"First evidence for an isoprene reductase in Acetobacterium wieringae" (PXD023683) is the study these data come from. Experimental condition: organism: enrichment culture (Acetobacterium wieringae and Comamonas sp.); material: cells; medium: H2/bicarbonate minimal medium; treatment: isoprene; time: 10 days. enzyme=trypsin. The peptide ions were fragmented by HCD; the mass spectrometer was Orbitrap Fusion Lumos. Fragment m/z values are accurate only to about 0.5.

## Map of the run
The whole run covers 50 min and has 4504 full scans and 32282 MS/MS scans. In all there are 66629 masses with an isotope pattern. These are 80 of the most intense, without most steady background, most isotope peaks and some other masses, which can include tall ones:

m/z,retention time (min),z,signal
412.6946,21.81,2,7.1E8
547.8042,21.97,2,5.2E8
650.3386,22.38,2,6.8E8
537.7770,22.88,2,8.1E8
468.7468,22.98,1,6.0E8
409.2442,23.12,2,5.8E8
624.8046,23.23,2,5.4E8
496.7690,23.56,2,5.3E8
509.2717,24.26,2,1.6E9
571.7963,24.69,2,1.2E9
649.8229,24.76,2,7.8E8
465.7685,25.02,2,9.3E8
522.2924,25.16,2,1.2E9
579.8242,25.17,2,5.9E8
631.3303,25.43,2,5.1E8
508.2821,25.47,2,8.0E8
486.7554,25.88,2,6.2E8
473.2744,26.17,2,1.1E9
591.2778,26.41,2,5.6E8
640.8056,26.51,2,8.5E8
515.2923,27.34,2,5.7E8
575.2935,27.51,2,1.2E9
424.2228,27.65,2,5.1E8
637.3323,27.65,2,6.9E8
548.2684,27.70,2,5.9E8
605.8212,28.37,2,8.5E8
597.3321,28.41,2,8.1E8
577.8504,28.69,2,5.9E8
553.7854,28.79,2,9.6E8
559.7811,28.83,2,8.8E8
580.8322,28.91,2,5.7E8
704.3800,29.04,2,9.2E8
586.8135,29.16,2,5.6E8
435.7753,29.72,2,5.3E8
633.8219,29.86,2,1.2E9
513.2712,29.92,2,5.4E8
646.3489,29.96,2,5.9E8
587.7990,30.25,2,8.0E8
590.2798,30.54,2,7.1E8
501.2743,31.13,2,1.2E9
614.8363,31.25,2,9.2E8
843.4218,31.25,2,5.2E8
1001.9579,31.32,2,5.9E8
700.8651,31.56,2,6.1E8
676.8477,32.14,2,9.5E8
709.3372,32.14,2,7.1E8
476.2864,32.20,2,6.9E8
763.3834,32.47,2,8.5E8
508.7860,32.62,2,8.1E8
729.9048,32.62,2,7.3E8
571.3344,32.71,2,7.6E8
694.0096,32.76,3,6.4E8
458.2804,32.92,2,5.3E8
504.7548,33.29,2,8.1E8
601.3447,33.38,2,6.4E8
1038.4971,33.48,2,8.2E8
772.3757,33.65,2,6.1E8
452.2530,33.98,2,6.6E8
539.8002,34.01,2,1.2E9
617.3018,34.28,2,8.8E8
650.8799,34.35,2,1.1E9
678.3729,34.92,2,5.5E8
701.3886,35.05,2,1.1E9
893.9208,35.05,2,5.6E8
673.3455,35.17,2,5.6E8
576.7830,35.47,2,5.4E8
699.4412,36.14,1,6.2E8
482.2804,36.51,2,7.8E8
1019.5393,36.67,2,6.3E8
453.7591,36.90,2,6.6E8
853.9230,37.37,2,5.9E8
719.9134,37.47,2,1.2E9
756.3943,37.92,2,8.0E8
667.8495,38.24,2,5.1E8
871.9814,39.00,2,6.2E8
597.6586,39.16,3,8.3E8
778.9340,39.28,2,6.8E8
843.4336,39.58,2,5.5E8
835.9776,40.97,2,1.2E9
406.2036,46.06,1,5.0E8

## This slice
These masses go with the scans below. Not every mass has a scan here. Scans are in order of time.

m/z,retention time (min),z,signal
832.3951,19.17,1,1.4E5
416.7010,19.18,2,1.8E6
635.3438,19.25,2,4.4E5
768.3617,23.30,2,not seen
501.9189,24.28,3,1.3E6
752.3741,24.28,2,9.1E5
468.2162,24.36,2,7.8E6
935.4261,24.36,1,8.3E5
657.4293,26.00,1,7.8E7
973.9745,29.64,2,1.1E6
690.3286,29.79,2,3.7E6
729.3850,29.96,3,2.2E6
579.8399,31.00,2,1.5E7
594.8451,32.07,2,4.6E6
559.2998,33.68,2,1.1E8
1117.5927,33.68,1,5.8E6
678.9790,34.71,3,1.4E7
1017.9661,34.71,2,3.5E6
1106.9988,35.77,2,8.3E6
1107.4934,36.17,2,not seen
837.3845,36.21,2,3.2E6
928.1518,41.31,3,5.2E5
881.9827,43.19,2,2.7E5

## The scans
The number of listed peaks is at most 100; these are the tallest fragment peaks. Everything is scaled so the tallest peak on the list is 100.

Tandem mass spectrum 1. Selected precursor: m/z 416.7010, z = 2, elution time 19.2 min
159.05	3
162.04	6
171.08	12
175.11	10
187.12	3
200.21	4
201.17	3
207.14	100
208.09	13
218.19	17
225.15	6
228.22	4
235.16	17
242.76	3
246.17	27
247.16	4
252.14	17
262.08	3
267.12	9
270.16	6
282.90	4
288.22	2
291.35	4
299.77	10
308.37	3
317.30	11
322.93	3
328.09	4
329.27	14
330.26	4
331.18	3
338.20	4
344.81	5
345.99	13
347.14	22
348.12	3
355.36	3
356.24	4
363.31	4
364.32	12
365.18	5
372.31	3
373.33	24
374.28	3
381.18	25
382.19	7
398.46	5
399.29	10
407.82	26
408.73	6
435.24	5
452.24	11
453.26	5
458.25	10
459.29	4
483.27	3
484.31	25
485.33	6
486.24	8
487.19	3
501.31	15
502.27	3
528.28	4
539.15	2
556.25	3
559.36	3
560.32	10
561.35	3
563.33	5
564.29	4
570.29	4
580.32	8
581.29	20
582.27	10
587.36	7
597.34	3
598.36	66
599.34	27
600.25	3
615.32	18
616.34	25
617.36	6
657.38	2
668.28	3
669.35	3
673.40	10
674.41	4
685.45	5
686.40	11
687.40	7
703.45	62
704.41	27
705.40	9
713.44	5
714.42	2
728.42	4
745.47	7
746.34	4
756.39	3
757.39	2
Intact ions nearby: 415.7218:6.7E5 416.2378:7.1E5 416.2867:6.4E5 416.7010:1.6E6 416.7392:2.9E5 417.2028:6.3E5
Labelled peaks:
200.21  y2-H2O
207.14  a2
218.19  y2
235.16  b2
329.27  y3-H2O
347.14  y3
373.33  y6++
407.82  precursor-H2O++
458.25  a4
484.31  y4
485.33  y4 M+1
486.24  b4
487.19  b4 M+1
580.32  y5-H2O
581.29  y5-NH3
582.27  y5-NH3 M+1
597.34  b5-H2O
598.36  y5
599.34  y5 M+1
615.32  b5
668.28  b6-H2O
669.35  b6-NH3
686.40  b6
728.42  y6-NH3
745.47  y6
746.34  y6 M+1
First choice: SFNHEAK
Conf.: strong, 90%

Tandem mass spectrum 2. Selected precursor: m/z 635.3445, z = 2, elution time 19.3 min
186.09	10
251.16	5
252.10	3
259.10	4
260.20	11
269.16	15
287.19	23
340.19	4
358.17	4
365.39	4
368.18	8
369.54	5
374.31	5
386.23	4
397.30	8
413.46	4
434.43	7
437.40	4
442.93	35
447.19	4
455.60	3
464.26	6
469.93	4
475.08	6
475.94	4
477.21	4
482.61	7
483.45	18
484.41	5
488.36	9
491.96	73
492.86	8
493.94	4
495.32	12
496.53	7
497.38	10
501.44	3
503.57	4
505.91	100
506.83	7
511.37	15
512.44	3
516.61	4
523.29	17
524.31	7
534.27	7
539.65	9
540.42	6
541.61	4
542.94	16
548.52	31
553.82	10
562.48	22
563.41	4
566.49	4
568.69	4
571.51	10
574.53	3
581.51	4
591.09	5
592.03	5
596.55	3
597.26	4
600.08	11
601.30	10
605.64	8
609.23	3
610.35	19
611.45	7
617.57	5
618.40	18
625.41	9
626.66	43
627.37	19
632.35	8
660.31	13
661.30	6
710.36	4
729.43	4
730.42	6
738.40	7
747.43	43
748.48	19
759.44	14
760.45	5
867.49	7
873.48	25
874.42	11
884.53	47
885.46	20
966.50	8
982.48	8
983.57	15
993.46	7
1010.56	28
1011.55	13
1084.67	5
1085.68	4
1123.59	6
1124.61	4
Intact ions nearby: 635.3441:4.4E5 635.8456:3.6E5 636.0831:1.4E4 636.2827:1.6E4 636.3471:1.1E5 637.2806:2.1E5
Labelled peaks:
186.09  b2
259.10  a3
269.16  b3-H2O
287.19  b3
358.17  a4
368.18  b4-H2O
442.93  y8++
523.29  b6-NH3
524.31  b6-NH3 M+1
542.94  y10++
571.51  y11++
626.66  precursor-H2O++
730.42  y6
884.53  y8
885.46  y8 M+1
966.50  y9-NH3
982.48  b10
983.57  y9
1084.67  y10
1085.68  y10 M+1
1123.59  y11-H2O
First choice: QGTVGPDVIDIR
Conf.: very strong, 99%

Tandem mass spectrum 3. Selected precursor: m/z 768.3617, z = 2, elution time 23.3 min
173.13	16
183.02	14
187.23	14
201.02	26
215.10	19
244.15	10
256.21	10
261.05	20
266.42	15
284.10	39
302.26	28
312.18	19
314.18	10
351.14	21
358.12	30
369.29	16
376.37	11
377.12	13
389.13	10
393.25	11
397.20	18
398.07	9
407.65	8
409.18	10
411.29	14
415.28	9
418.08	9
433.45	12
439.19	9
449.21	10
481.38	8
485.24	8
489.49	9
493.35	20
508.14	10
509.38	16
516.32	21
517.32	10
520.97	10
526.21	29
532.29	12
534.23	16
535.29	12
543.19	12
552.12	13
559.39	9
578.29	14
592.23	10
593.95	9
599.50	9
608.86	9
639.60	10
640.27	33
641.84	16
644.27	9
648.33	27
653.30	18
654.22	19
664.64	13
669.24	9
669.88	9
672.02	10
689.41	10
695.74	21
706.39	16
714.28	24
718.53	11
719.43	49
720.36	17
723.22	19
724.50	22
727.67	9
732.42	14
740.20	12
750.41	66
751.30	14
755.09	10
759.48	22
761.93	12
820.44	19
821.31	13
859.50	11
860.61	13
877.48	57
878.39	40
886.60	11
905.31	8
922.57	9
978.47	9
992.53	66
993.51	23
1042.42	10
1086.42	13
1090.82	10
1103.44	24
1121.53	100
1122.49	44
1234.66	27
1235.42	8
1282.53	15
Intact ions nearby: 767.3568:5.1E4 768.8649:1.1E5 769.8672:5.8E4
Labelled peaks:
173.13  a2
284.10  b3-H2O
302.26  b3 or y3-NH3
397.20  b4-H2O
415.28  b4
516.32  a5 or y5-H2O
526.21  b5-H2O
534.23  y5
648.33  y6
719.43  y7
720.36  y7 M+1
759.48  precursor-H2O++
820.44  y8
859.50  y9-H2O
877.48  y9
878.39  y9 M+1
992.53  y10
993.51  y10 M+1
1103.44  b11
1121.53  y11
1122.49  y11 M+1
1234.66  y12
First choice: EATIEDGTANTNTAK
Conf.: very strong, 99%

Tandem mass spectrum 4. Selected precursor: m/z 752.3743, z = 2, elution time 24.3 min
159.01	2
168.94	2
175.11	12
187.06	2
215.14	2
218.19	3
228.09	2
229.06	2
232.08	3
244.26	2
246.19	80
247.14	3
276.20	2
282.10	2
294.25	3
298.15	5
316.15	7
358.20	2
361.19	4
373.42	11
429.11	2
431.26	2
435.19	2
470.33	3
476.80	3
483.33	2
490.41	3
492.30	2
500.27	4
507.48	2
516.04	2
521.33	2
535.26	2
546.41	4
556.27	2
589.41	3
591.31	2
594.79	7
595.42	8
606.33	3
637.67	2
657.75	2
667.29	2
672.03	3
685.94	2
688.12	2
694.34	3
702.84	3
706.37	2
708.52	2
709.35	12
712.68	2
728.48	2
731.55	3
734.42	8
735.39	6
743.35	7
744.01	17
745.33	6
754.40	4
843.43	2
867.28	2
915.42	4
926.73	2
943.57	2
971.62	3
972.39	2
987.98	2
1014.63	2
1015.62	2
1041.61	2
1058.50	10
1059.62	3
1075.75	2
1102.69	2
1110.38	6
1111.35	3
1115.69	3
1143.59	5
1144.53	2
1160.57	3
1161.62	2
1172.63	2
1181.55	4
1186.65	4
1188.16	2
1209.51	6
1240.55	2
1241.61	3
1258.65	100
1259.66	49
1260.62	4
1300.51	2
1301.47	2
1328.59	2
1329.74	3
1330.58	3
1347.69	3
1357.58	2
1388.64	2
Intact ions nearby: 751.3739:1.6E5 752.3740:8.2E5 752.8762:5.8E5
Labelled peaks:
175.11  y1
187.06  b2
228.09  y2-H2O
246.19  y2
298.15  b3-H2O
316.15  b3
361.19  y3
373.42  y6++
589.41  y5
594.79  y10++
702.84  y12++
743.35  precursor-H2O++
745.33  y6
843.43  y7-NH3
915.42  b8
1014.63  b9
1058.50  y9-NH3
1059.62  y9-NH3 M+1
1143.59  b10
1144.53  b10 M+1
1241.61  b11-NH3
1258.65  b11
1259.66  b11 M+1
1329.74  b12
1330.58  b12 M+1
First choice: VSEISQDRVEDAR
Conf.: very strong, 99%

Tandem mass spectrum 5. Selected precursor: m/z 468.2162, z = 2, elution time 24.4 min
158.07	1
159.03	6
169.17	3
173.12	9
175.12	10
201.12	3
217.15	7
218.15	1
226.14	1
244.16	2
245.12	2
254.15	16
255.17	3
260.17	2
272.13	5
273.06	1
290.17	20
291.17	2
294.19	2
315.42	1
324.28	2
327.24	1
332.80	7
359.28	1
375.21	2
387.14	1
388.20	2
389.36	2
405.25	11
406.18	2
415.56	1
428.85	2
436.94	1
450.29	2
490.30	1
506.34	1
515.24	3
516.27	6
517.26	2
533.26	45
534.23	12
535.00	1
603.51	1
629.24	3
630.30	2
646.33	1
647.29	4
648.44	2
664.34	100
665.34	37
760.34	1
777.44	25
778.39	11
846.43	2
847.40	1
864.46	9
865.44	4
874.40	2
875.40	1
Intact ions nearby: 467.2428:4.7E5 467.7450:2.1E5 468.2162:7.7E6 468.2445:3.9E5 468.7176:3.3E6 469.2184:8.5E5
Labelled peaks:
159.03  b2
175.12  y1
244.16  a3
254.15  b3-H2O
290.17  y2
332.80  y5++
389.36  y6++
405.25  y3
406.18  y3 M+1
515.24  y4-H2O
516.27  y4-NH3
517.26  y4-NH3 M+1
533.26  y4
534.23  y4 M+1
629.24  b6-NH3
647.29  y5-NH3
664.34  y5
665.34  y5 M+1
777.44  y6
778.39  y6 M+1
864.46  y7
865.44  y7 M+1
First choice: ASIMQDDR
Conf.: very strong, 99%

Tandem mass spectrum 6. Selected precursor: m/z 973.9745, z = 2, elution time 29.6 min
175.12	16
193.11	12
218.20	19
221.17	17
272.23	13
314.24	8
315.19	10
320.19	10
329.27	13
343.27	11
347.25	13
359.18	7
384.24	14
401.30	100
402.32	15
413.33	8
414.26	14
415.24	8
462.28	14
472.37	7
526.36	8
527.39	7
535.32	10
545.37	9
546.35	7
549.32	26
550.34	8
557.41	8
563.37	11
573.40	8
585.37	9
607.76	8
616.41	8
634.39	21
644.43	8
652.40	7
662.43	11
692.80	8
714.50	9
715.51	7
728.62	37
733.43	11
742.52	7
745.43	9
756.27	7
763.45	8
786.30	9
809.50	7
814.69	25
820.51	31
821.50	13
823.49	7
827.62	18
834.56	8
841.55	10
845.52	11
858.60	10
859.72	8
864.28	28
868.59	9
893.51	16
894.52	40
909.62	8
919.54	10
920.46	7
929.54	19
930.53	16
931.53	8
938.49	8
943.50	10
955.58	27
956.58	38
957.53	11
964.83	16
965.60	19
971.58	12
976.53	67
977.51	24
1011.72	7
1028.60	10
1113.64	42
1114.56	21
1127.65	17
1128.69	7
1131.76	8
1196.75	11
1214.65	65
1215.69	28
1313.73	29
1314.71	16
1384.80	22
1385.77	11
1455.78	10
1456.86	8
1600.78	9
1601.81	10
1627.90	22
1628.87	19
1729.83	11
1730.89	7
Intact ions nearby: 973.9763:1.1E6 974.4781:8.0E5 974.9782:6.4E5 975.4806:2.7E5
Labelled peaks:
193.11  a2
218.20  y2
221.17  b2
320.19  b3
329.27  y3-H2O
347.25  y3
359.18  b4-H2O
462.28  y4
535.32  a6
545.37  b6-H2O
549.32  y5
550.34  y5 M+1
557.41  y11++
563.37  b6
616.41  b7-H2O
634.39  b7
644.43  y6-H2O
662.43  y6
692.80  y14++
728.62  y15++
733.43  b8
745.43  y7-H2O
763.45  y7
814.69  y17++
820.51  y8
821.50  y8 M+1
834.56  b9
864.28  y18++
919.54  y9
920.46  y9 M+1
943.50  a10
971.58  b10
976.53  y10
977.51  y10 M+1
1028.60  b11
1113.64  y11
1114.56  y11 M+1
1127.65  b12
1128.69  b12 M+1
1214.65  y12
1215.69  y12 M+1
1313.73  y13
1314.71  y13 M+1
1384.80  y14
1385.77  y14 M+1
1455.78  y15
1456.86  y15 M+1
1600.78  b17
1601.81  b17 M+1
1627.90  y17
1628.87  y17 M+1
1729.83  b18
1730.89  b18 M+1
First choice: GYVGDAAVTHGVGTISDEAK
Conf.: very strong, 99%

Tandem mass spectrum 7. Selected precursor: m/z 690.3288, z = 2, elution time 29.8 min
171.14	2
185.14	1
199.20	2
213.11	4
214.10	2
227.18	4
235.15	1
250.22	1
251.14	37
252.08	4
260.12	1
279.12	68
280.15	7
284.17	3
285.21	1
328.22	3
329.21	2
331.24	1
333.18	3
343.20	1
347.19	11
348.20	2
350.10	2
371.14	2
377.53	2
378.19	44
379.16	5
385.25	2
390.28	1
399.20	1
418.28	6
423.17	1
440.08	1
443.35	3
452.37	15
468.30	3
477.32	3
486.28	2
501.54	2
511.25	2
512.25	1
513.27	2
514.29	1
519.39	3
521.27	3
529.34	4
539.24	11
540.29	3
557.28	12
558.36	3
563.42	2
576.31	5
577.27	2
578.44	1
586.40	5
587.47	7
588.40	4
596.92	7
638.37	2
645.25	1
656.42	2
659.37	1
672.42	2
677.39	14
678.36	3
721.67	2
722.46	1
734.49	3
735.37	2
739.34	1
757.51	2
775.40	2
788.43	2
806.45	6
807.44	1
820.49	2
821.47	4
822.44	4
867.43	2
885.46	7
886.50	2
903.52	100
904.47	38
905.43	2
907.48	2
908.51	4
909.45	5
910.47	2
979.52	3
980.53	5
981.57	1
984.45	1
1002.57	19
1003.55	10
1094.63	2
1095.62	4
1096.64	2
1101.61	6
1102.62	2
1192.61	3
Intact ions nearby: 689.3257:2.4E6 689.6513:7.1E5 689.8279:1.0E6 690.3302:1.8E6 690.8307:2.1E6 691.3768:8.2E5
Labelled peaks:
251.14  a2
279.12  b2
347.19  y3
378.19  b3
379.16  b3 M+1
418.28  y4
452.37  y9++
477.32  b4
519.39  y5
557.28  b5-NH3
576.31  y6
577.27  y6 M+1
677.39  y7
678.36  y7 M+1
806.45  y8
807.44  y8 M+1
885.46  y9-H2O
903.52  y9
904.47  y9 M+1
1002.57  y10
1003.55  y10 M+1
1101.61  y11
First choice: DYVVPETGTAPCK
Conf.: very strong, 99%

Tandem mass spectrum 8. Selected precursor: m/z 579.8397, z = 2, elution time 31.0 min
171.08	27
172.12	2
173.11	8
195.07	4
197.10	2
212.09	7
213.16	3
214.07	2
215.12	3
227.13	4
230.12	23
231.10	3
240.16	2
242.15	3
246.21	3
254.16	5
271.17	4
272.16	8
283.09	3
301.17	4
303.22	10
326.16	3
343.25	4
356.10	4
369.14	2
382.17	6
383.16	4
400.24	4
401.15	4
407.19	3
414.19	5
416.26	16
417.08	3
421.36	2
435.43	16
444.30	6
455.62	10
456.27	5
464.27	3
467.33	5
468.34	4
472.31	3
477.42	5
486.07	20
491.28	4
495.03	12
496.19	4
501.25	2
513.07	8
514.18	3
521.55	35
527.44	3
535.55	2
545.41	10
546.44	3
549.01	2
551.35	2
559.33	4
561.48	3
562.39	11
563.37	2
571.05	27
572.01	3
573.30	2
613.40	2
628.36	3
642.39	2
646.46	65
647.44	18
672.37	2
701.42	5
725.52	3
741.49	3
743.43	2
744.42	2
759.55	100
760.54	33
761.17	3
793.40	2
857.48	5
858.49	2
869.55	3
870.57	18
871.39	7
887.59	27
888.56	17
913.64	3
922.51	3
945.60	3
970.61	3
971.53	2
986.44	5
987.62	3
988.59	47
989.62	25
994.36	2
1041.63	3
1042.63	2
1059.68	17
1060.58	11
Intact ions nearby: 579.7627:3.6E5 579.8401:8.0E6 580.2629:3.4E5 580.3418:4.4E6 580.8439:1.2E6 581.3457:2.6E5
Labelled peaks:
171.08  b2
246.21  y2
254.16  b3-H2O
272.16  b3
303.22  y3
382.17  b4-H2O
400.24  b4
416.26  y4
417.08  y4 M+1
435.43  y8-H2O++
486.07  y9-H2O++
495.03  y9++
521.55  y10-H2O++
527.44  y5-H2O
545.41  y5
546.44  y5 M+1
571.05  precursor-H2O++
628.36  y6-H2O
646.46  y6
647.44  y6 M+1
725.52  b7-H2O
741.49  y7-H2O
743.43  b7
759.55  y7
760.54  y7 M+1
869.55  y8-H2O
870.57  y8-NH3
871.39  y8-NH3 M+1
887.59  y8
888.56  y8 M+1
970.61  y9-H2O
988.59  y9
989.62  y9 M+1
1041.63  y10-H2O
1059.68  y10
1060.58  y10 M+1
First choice: VATQITELGVK
Conf.: very strong, 99%

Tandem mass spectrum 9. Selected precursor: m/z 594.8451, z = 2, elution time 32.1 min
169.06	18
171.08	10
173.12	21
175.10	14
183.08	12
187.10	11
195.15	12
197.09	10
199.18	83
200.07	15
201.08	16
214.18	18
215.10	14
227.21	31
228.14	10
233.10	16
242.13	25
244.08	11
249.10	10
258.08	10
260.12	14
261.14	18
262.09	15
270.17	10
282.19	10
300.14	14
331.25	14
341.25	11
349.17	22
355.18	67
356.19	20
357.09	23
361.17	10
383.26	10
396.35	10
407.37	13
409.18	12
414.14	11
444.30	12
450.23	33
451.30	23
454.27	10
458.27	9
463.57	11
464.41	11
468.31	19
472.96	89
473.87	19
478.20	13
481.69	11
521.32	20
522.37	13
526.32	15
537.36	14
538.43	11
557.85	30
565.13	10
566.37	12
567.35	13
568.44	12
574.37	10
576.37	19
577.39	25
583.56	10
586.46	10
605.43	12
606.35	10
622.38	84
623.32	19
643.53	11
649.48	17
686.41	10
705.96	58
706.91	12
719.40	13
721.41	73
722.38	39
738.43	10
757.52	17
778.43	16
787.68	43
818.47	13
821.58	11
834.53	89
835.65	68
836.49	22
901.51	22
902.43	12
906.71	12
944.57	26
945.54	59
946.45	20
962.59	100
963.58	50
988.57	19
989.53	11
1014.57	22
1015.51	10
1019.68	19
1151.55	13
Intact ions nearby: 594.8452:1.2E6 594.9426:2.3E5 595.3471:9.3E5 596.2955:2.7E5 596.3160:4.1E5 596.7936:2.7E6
Labelled peaks:
199.18  a2
227.21  b2
261.14  y5++
349.17  y3
355.18  b3
356.19  b3 M+1
361.17  y7++
450.23  y4
468.31  b4
521.32  y5
567.35  b5
622.38  y6
623.32  y6 M+1
721.41  y7
722.38  y7 M+1
834.53  y8
944.57  y9-H2O
945.54  y9-NH3
946.45  y9-NH3 M+1
962.59  y9
963.58  y9 M+1
First choice: LIQLVTATSDK
Conf.: very strong, 99%

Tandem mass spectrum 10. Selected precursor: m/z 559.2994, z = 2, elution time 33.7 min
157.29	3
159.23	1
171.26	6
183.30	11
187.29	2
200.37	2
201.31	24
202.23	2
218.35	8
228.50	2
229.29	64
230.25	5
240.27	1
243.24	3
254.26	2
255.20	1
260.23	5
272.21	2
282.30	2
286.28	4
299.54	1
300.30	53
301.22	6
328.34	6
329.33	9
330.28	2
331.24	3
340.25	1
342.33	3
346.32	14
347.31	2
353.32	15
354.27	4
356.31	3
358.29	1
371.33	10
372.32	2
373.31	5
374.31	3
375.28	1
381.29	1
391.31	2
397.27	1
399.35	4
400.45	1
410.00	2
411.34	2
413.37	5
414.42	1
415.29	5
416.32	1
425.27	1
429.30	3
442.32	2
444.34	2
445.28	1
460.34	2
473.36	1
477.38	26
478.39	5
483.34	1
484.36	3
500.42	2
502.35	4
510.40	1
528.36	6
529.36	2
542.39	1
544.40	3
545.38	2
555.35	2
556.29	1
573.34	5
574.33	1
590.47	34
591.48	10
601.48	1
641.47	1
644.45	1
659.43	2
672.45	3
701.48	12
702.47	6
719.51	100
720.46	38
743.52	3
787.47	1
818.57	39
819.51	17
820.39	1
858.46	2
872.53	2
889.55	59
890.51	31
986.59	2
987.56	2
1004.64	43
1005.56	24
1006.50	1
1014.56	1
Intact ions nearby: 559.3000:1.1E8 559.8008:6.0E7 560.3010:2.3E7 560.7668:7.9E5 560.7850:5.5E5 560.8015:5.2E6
Labelled peaks:
201.31  a2 or y2-NH3
218.35  y2
229.29  b2
272.21  a3
300.30  b3
328.34  y3-H2O
329.33  y3-NH3
346.32  y3
371.33  a4
399.35  b4
400.45  b4 M+1
410.00  y7++
477.38  y4
478.39  y4 M+1
528.36  b5
529.36  b5 M+1
573.34  y5-NH3
574.33  y5-NH3 M+1
590.47  y5
591.48  y5 M+1
701.48  y6-H2O
719.51  y6
720.46  y6 M+1
818.57  y7
819.51  y7 M+1
889.55  y8
890.51  y8 M+1
1004.64  y9
1005.56  y9 M+1
First choice: LDAVELMQAK
Conf.: very strong, 99%

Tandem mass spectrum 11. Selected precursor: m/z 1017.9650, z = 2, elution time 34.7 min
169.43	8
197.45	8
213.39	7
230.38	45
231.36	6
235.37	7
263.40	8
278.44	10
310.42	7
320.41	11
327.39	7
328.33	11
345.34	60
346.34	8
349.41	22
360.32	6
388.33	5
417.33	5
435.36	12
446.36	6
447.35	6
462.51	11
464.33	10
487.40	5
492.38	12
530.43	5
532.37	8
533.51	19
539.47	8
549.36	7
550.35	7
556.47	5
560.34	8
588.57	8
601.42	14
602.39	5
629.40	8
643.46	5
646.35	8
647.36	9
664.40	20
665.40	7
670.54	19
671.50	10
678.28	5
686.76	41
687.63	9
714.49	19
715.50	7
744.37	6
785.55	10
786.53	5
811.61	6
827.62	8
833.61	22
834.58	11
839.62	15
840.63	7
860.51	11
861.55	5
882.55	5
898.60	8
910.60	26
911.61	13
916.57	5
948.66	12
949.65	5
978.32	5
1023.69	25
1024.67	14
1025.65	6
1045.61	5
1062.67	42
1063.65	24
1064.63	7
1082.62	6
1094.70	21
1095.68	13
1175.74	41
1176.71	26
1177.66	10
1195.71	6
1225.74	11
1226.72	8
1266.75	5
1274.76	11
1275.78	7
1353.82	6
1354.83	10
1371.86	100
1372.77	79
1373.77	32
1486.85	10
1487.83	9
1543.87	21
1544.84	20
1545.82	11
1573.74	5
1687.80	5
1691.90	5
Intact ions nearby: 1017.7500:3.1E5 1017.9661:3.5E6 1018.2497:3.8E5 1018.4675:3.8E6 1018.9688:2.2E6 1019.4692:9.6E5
Labelled peaks:
230.38  b2
278.44  y2
327.39  b3-H2O
328.33  b3-NH3
345.34  b3
349.41  y3
462.51  y4
464.33  a4
492.38  b4
532.37  b5-NH3
533.51  y5
549.36  b5
588.57  y10++
646.35  b6-H2O
647.36  b6-NH3
664.40  b6
665.40  b6 M+1
670.54  y6
671.50  y6 M+1
686.76  y12++
744.37  b7-NH3
833.61  y7
834.58  y7 M+1
860.51  b8
861.55  b8 M+1
948.66  y8
949.65  y8 M+1
1045.61  y9-NH3
1062.67  y9
1063.65  y9 M+1
1175.74  y10
1176.71  y10 M+1
1274.76  y11
1275.78  y11 M+1
1353.82  y12-H2O
1354.83  y12-NH3
1371.86  y12
1372.77  y12 M+1
1486.85  y13
1487.83  y13 M+1
1543.87  y14
1544.84  y14 M+1
1573.74  b14
First choice: NDDFGDPVINDYHAIAMK
Conf.: very strong, 99%

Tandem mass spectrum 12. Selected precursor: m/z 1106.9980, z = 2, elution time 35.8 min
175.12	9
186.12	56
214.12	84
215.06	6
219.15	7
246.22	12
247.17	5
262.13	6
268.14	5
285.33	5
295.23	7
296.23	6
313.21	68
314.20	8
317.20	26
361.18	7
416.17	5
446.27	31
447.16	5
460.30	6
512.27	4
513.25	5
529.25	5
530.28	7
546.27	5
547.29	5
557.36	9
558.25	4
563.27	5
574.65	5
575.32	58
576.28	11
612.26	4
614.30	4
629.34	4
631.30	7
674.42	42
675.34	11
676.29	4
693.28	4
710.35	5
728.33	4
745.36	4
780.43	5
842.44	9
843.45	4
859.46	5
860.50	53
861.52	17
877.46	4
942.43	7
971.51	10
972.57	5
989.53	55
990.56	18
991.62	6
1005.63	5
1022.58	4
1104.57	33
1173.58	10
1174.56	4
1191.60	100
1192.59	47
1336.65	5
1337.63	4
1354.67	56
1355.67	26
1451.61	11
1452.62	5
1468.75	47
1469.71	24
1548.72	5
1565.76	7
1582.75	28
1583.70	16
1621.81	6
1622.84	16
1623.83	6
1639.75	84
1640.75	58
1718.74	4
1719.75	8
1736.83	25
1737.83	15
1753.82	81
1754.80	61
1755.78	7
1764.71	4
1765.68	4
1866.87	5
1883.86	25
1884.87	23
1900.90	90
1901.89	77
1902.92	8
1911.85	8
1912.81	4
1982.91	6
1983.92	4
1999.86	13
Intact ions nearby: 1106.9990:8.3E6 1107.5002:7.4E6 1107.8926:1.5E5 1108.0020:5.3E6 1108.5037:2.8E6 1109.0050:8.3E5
Labelled peaks:
175.12  y1
186.12  a2
214.12  b2
246.22  y2
285.33  a3
295.23  b3-H2O
313.21  b3
317.20  y3
446.27  y4
447.16  y4 M+1
460.30  b4
546.27  a5
557.36  b5-NH3 or y5-H2O
575.32  y5
576.28  y5 M+1
614.30  b6-NH3
631.30  b6
674.42  y6
675.34  y6 M+1
728.33  b7-NH3
745.36  b7
842.44  b8-NH3 or y7-H2O
859.46  b8
860.50  y7
861.52  y7 M+1
877.46  y15++
971.51  y8-H2O
989.53  y8
990.56  y8 M+1
1005.63  b9-NH3
1022.58  b9
1104.57  y9
1173.58  y10-H2O
1191.60  y10
1192.59  y10 M+1
1354.67  y11
1355.67  y11 M+1
1451.61  y12-NH3
1452.62  y12-NH3 M+1
1468.75  y12
1469.71  y12 M+1
1565.76  y13-NH3
1582.75  y13
1583.70  y13 M+1
1639.75  y14
1640.75  y14 M+1
1736.83  y15-NH3
1737.83  y15-NH3 M+1
1753.82  y15
1754.80  y15 M+1
1883.86  y16-NH3
1884.87  y16-NH3 M+1
1900.90  y16
1901.89  y16 M+1
1982.91  y17-NH3
1983.92  y17-NH3 M+1
1999.86  y17
First choice: NVVFNGNNYSDEWVEEAAR
Conf.: very strong, 99%

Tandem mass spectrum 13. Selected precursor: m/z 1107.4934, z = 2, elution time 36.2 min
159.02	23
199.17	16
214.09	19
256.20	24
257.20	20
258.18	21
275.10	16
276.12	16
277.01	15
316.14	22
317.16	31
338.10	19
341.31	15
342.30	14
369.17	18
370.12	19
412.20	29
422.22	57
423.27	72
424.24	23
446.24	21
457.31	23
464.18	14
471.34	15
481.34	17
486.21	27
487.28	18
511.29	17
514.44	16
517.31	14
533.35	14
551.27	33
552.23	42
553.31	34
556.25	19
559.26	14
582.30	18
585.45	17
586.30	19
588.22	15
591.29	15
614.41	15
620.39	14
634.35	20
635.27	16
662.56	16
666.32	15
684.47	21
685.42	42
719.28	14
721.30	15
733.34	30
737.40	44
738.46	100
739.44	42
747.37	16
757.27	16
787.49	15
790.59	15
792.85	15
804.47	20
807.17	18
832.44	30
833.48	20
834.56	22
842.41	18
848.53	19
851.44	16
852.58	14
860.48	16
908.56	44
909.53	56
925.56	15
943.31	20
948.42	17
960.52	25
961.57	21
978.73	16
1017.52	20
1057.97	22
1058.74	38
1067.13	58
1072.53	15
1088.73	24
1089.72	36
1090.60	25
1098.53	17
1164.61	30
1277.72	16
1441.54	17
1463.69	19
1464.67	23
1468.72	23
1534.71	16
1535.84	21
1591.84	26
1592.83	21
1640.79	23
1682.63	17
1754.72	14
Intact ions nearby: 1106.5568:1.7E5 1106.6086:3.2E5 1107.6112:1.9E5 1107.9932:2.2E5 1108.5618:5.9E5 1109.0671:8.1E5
Labelled peaks:
159.02  immonium W
214.09  b2
317.16  y3
446.24  y4
556.25  b5-H2O
614.41  b6-NH3
832.44  a8
842.41  b8-H2O or y7-H2O
860.48  y7 or b8
1098.53  precursor-H2O++
1468.72  y12
1640.79  y14
1754.72  y15
First choice: NVVFNGN(deam)NYSDEWVEEAAR
Conf.: very weak, 20%
Other possibilities: NVVFN(deam)GNNYSDEWVEEAAR, very weak, 5%

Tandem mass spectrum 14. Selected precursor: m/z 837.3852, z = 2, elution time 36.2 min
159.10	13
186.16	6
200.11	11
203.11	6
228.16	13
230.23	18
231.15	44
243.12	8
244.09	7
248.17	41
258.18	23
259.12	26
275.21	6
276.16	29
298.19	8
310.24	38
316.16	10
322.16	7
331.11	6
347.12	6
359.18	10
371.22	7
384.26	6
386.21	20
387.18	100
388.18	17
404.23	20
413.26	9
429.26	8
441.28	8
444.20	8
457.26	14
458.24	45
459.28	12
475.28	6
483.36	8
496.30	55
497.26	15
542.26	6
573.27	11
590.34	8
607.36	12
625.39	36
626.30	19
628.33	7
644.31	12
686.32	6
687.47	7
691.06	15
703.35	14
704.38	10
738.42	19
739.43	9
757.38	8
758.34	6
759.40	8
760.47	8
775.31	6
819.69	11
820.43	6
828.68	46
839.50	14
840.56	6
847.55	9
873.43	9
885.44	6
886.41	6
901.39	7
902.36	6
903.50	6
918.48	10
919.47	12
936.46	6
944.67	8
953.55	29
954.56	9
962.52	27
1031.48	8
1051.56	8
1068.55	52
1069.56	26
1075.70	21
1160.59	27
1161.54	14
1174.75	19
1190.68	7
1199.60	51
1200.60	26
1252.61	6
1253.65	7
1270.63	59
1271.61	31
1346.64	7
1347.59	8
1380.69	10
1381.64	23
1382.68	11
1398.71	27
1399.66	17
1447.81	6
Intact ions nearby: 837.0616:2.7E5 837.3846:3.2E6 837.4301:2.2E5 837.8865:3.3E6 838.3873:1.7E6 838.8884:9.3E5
Labelled peaks:
159.10  immonium W
248.17  a2
258.18  b2-H2O
259.12  b2-NH3
276.16  b2
310.24  y2
386.21  b3-H2O
387.18  b3-NH3
388.18  b3-NH3 M+1
404.23  b3
457.26  b4-H2O
458.24  b4-NH3
459.28  b4-NH3 M+1
475.28  b4
496.30  y3
497.26  y3 M+1
607.36  y4-H2O
625.39  y4
626.30  y4 M+1
703.35  b6-H2O
738.42  y5
739.43  y5 M+1
828.68  precursor-H2O++
839.50  y6
840.56  y6 M+1
918.48  b8-H2O
919.47  b8-NH3
953.55  y7
954.56  y7 M+1
1031.48  b9-H2O
1051.56  y8-NH3
1068.55  y8
1069.56  y8 M+1
1160.59  b10-H2O
1199.60  y9
1200.60  y9 M+1
1252.61  y10-H2O
1253.65  y10-NH3
1270.63  y10
1271.61  y10 M+1
1346.64  b11-H2O
1347.59  b11-NH3
1380.69  y11-H2O
1381.64  y11-NH3
1382.68  y11-NH3 M+1
1398.71  y11
1399.66  y11 M+1
First choice: QFQAMDNTLEWYK
Conf.: very strong, 99%

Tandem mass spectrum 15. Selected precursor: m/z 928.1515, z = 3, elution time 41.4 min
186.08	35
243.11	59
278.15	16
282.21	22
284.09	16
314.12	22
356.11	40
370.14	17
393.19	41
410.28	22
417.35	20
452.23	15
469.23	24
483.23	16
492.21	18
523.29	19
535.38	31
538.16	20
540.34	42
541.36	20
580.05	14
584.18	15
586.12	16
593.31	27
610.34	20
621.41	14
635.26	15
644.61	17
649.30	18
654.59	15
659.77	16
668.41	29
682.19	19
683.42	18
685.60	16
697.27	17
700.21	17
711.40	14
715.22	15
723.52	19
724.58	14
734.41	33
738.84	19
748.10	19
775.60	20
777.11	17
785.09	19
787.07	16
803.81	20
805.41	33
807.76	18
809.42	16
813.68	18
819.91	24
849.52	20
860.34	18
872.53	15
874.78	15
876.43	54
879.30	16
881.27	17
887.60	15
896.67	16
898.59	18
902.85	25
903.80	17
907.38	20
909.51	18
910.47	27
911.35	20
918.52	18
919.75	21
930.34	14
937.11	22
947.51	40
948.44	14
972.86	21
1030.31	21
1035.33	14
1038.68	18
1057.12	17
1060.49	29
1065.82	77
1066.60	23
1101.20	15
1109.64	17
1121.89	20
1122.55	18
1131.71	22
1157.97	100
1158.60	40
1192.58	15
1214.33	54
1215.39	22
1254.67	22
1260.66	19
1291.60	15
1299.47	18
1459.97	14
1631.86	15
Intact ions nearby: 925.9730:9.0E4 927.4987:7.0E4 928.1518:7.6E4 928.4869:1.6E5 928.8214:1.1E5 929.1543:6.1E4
Labelled peaks:
186.08  b2
243.11  b3
278.15  y2
356.11  b4
393.19  y3
452.23  b5-NH3
469.23  b5
492.21  y4
523.29  b6-NH3
540.34  b6
734.41  y6
805.41  y7
876.43  y8
881.27  y16++
909.51  b10
918.52  b18++
947.51  y9
948.44  y9 M+1
1030.31  y19++
1060.49  y10
1065.82  y20++
1122.55  y21++
1131.71  y11
1157.97  y22++
1214.33  y23++
1260.66  y12
1299.47  y25++
1631.86  y15
First choice: NAGLLAIANALEENKEALAAANQVDMK
Conf.: very strong, 99%

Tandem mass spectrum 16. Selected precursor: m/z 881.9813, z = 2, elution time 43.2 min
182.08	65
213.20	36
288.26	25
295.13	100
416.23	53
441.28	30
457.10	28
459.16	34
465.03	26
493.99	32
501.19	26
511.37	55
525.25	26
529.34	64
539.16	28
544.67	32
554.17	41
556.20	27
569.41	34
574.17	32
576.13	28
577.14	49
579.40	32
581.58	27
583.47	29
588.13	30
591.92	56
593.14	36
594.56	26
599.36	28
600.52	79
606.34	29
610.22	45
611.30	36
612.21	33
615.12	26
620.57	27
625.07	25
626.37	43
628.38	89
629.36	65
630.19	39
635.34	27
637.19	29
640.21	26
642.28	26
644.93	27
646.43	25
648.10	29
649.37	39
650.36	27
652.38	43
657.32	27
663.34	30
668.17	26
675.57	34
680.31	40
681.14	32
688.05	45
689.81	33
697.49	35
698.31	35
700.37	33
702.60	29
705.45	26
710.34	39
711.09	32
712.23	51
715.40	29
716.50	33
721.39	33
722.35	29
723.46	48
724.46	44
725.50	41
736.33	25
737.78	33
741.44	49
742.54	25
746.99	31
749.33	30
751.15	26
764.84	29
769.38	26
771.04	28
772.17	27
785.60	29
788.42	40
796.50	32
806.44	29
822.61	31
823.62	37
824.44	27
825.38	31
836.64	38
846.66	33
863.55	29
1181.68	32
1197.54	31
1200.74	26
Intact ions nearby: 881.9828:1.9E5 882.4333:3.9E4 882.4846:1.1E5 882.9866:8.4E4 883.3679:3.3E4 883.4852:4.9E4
Labelled peaks:
182.08  y1
288.26  b3
295.13  y2
416.23  b4
529.34  b5
628.38  b6
723.46  b7-H2O
741.44  b7
742.54  b7 M+1
1181.68  b12-H2O
First choice: TEGQIVLGSVNTLGVLY
Conf.: strong, 85%

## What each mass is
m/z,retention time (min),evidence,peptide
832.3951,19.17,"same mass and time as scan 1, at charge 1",SFNHEAK
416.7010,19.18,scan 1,SFNHEAK
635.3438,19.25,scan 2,QGTVGPDVIDIR
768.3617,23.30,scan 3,EATIEDGTANTNTAK
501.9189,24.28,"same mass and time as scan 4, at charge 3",VSEISQDRVEDAR
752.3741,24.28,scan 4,VSEISQDRVEDAR
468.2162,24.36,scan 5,ASIMQDDR
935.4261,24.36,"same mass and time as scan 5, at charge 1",ASIMQDDR
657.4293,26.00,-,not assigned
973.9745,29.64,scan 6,GYVGDAAVTHGVGTISDEAK
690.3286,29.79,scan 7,DYVVPETGTAPCK
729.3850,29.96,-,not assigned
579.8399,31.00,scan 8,VATQITELGVK
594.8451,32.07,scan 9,LIQLVTATSDK
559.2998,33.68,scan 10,LDAVELMQAK
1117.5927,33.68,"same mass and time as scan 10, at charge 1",LDAVELMQAK
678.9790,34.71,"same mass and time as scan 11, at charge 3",NDDFGDPVINDYHAIAMK
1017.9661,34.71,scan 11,NDDFGDPVINDYHAIAMK
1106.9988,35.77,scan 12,NVVFNGNNYSDEWVEEAAR
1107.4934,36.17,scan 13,NVVFNGN(deam)NYSDEWVEEAAR (only a guess)
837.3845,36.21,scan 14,QFQAMDNTLEWYK
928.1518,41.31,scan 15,NAGLLAIANALEENKEALAAANQVDMK
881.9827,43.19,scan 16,TEGQIVLGSVNTLGVLY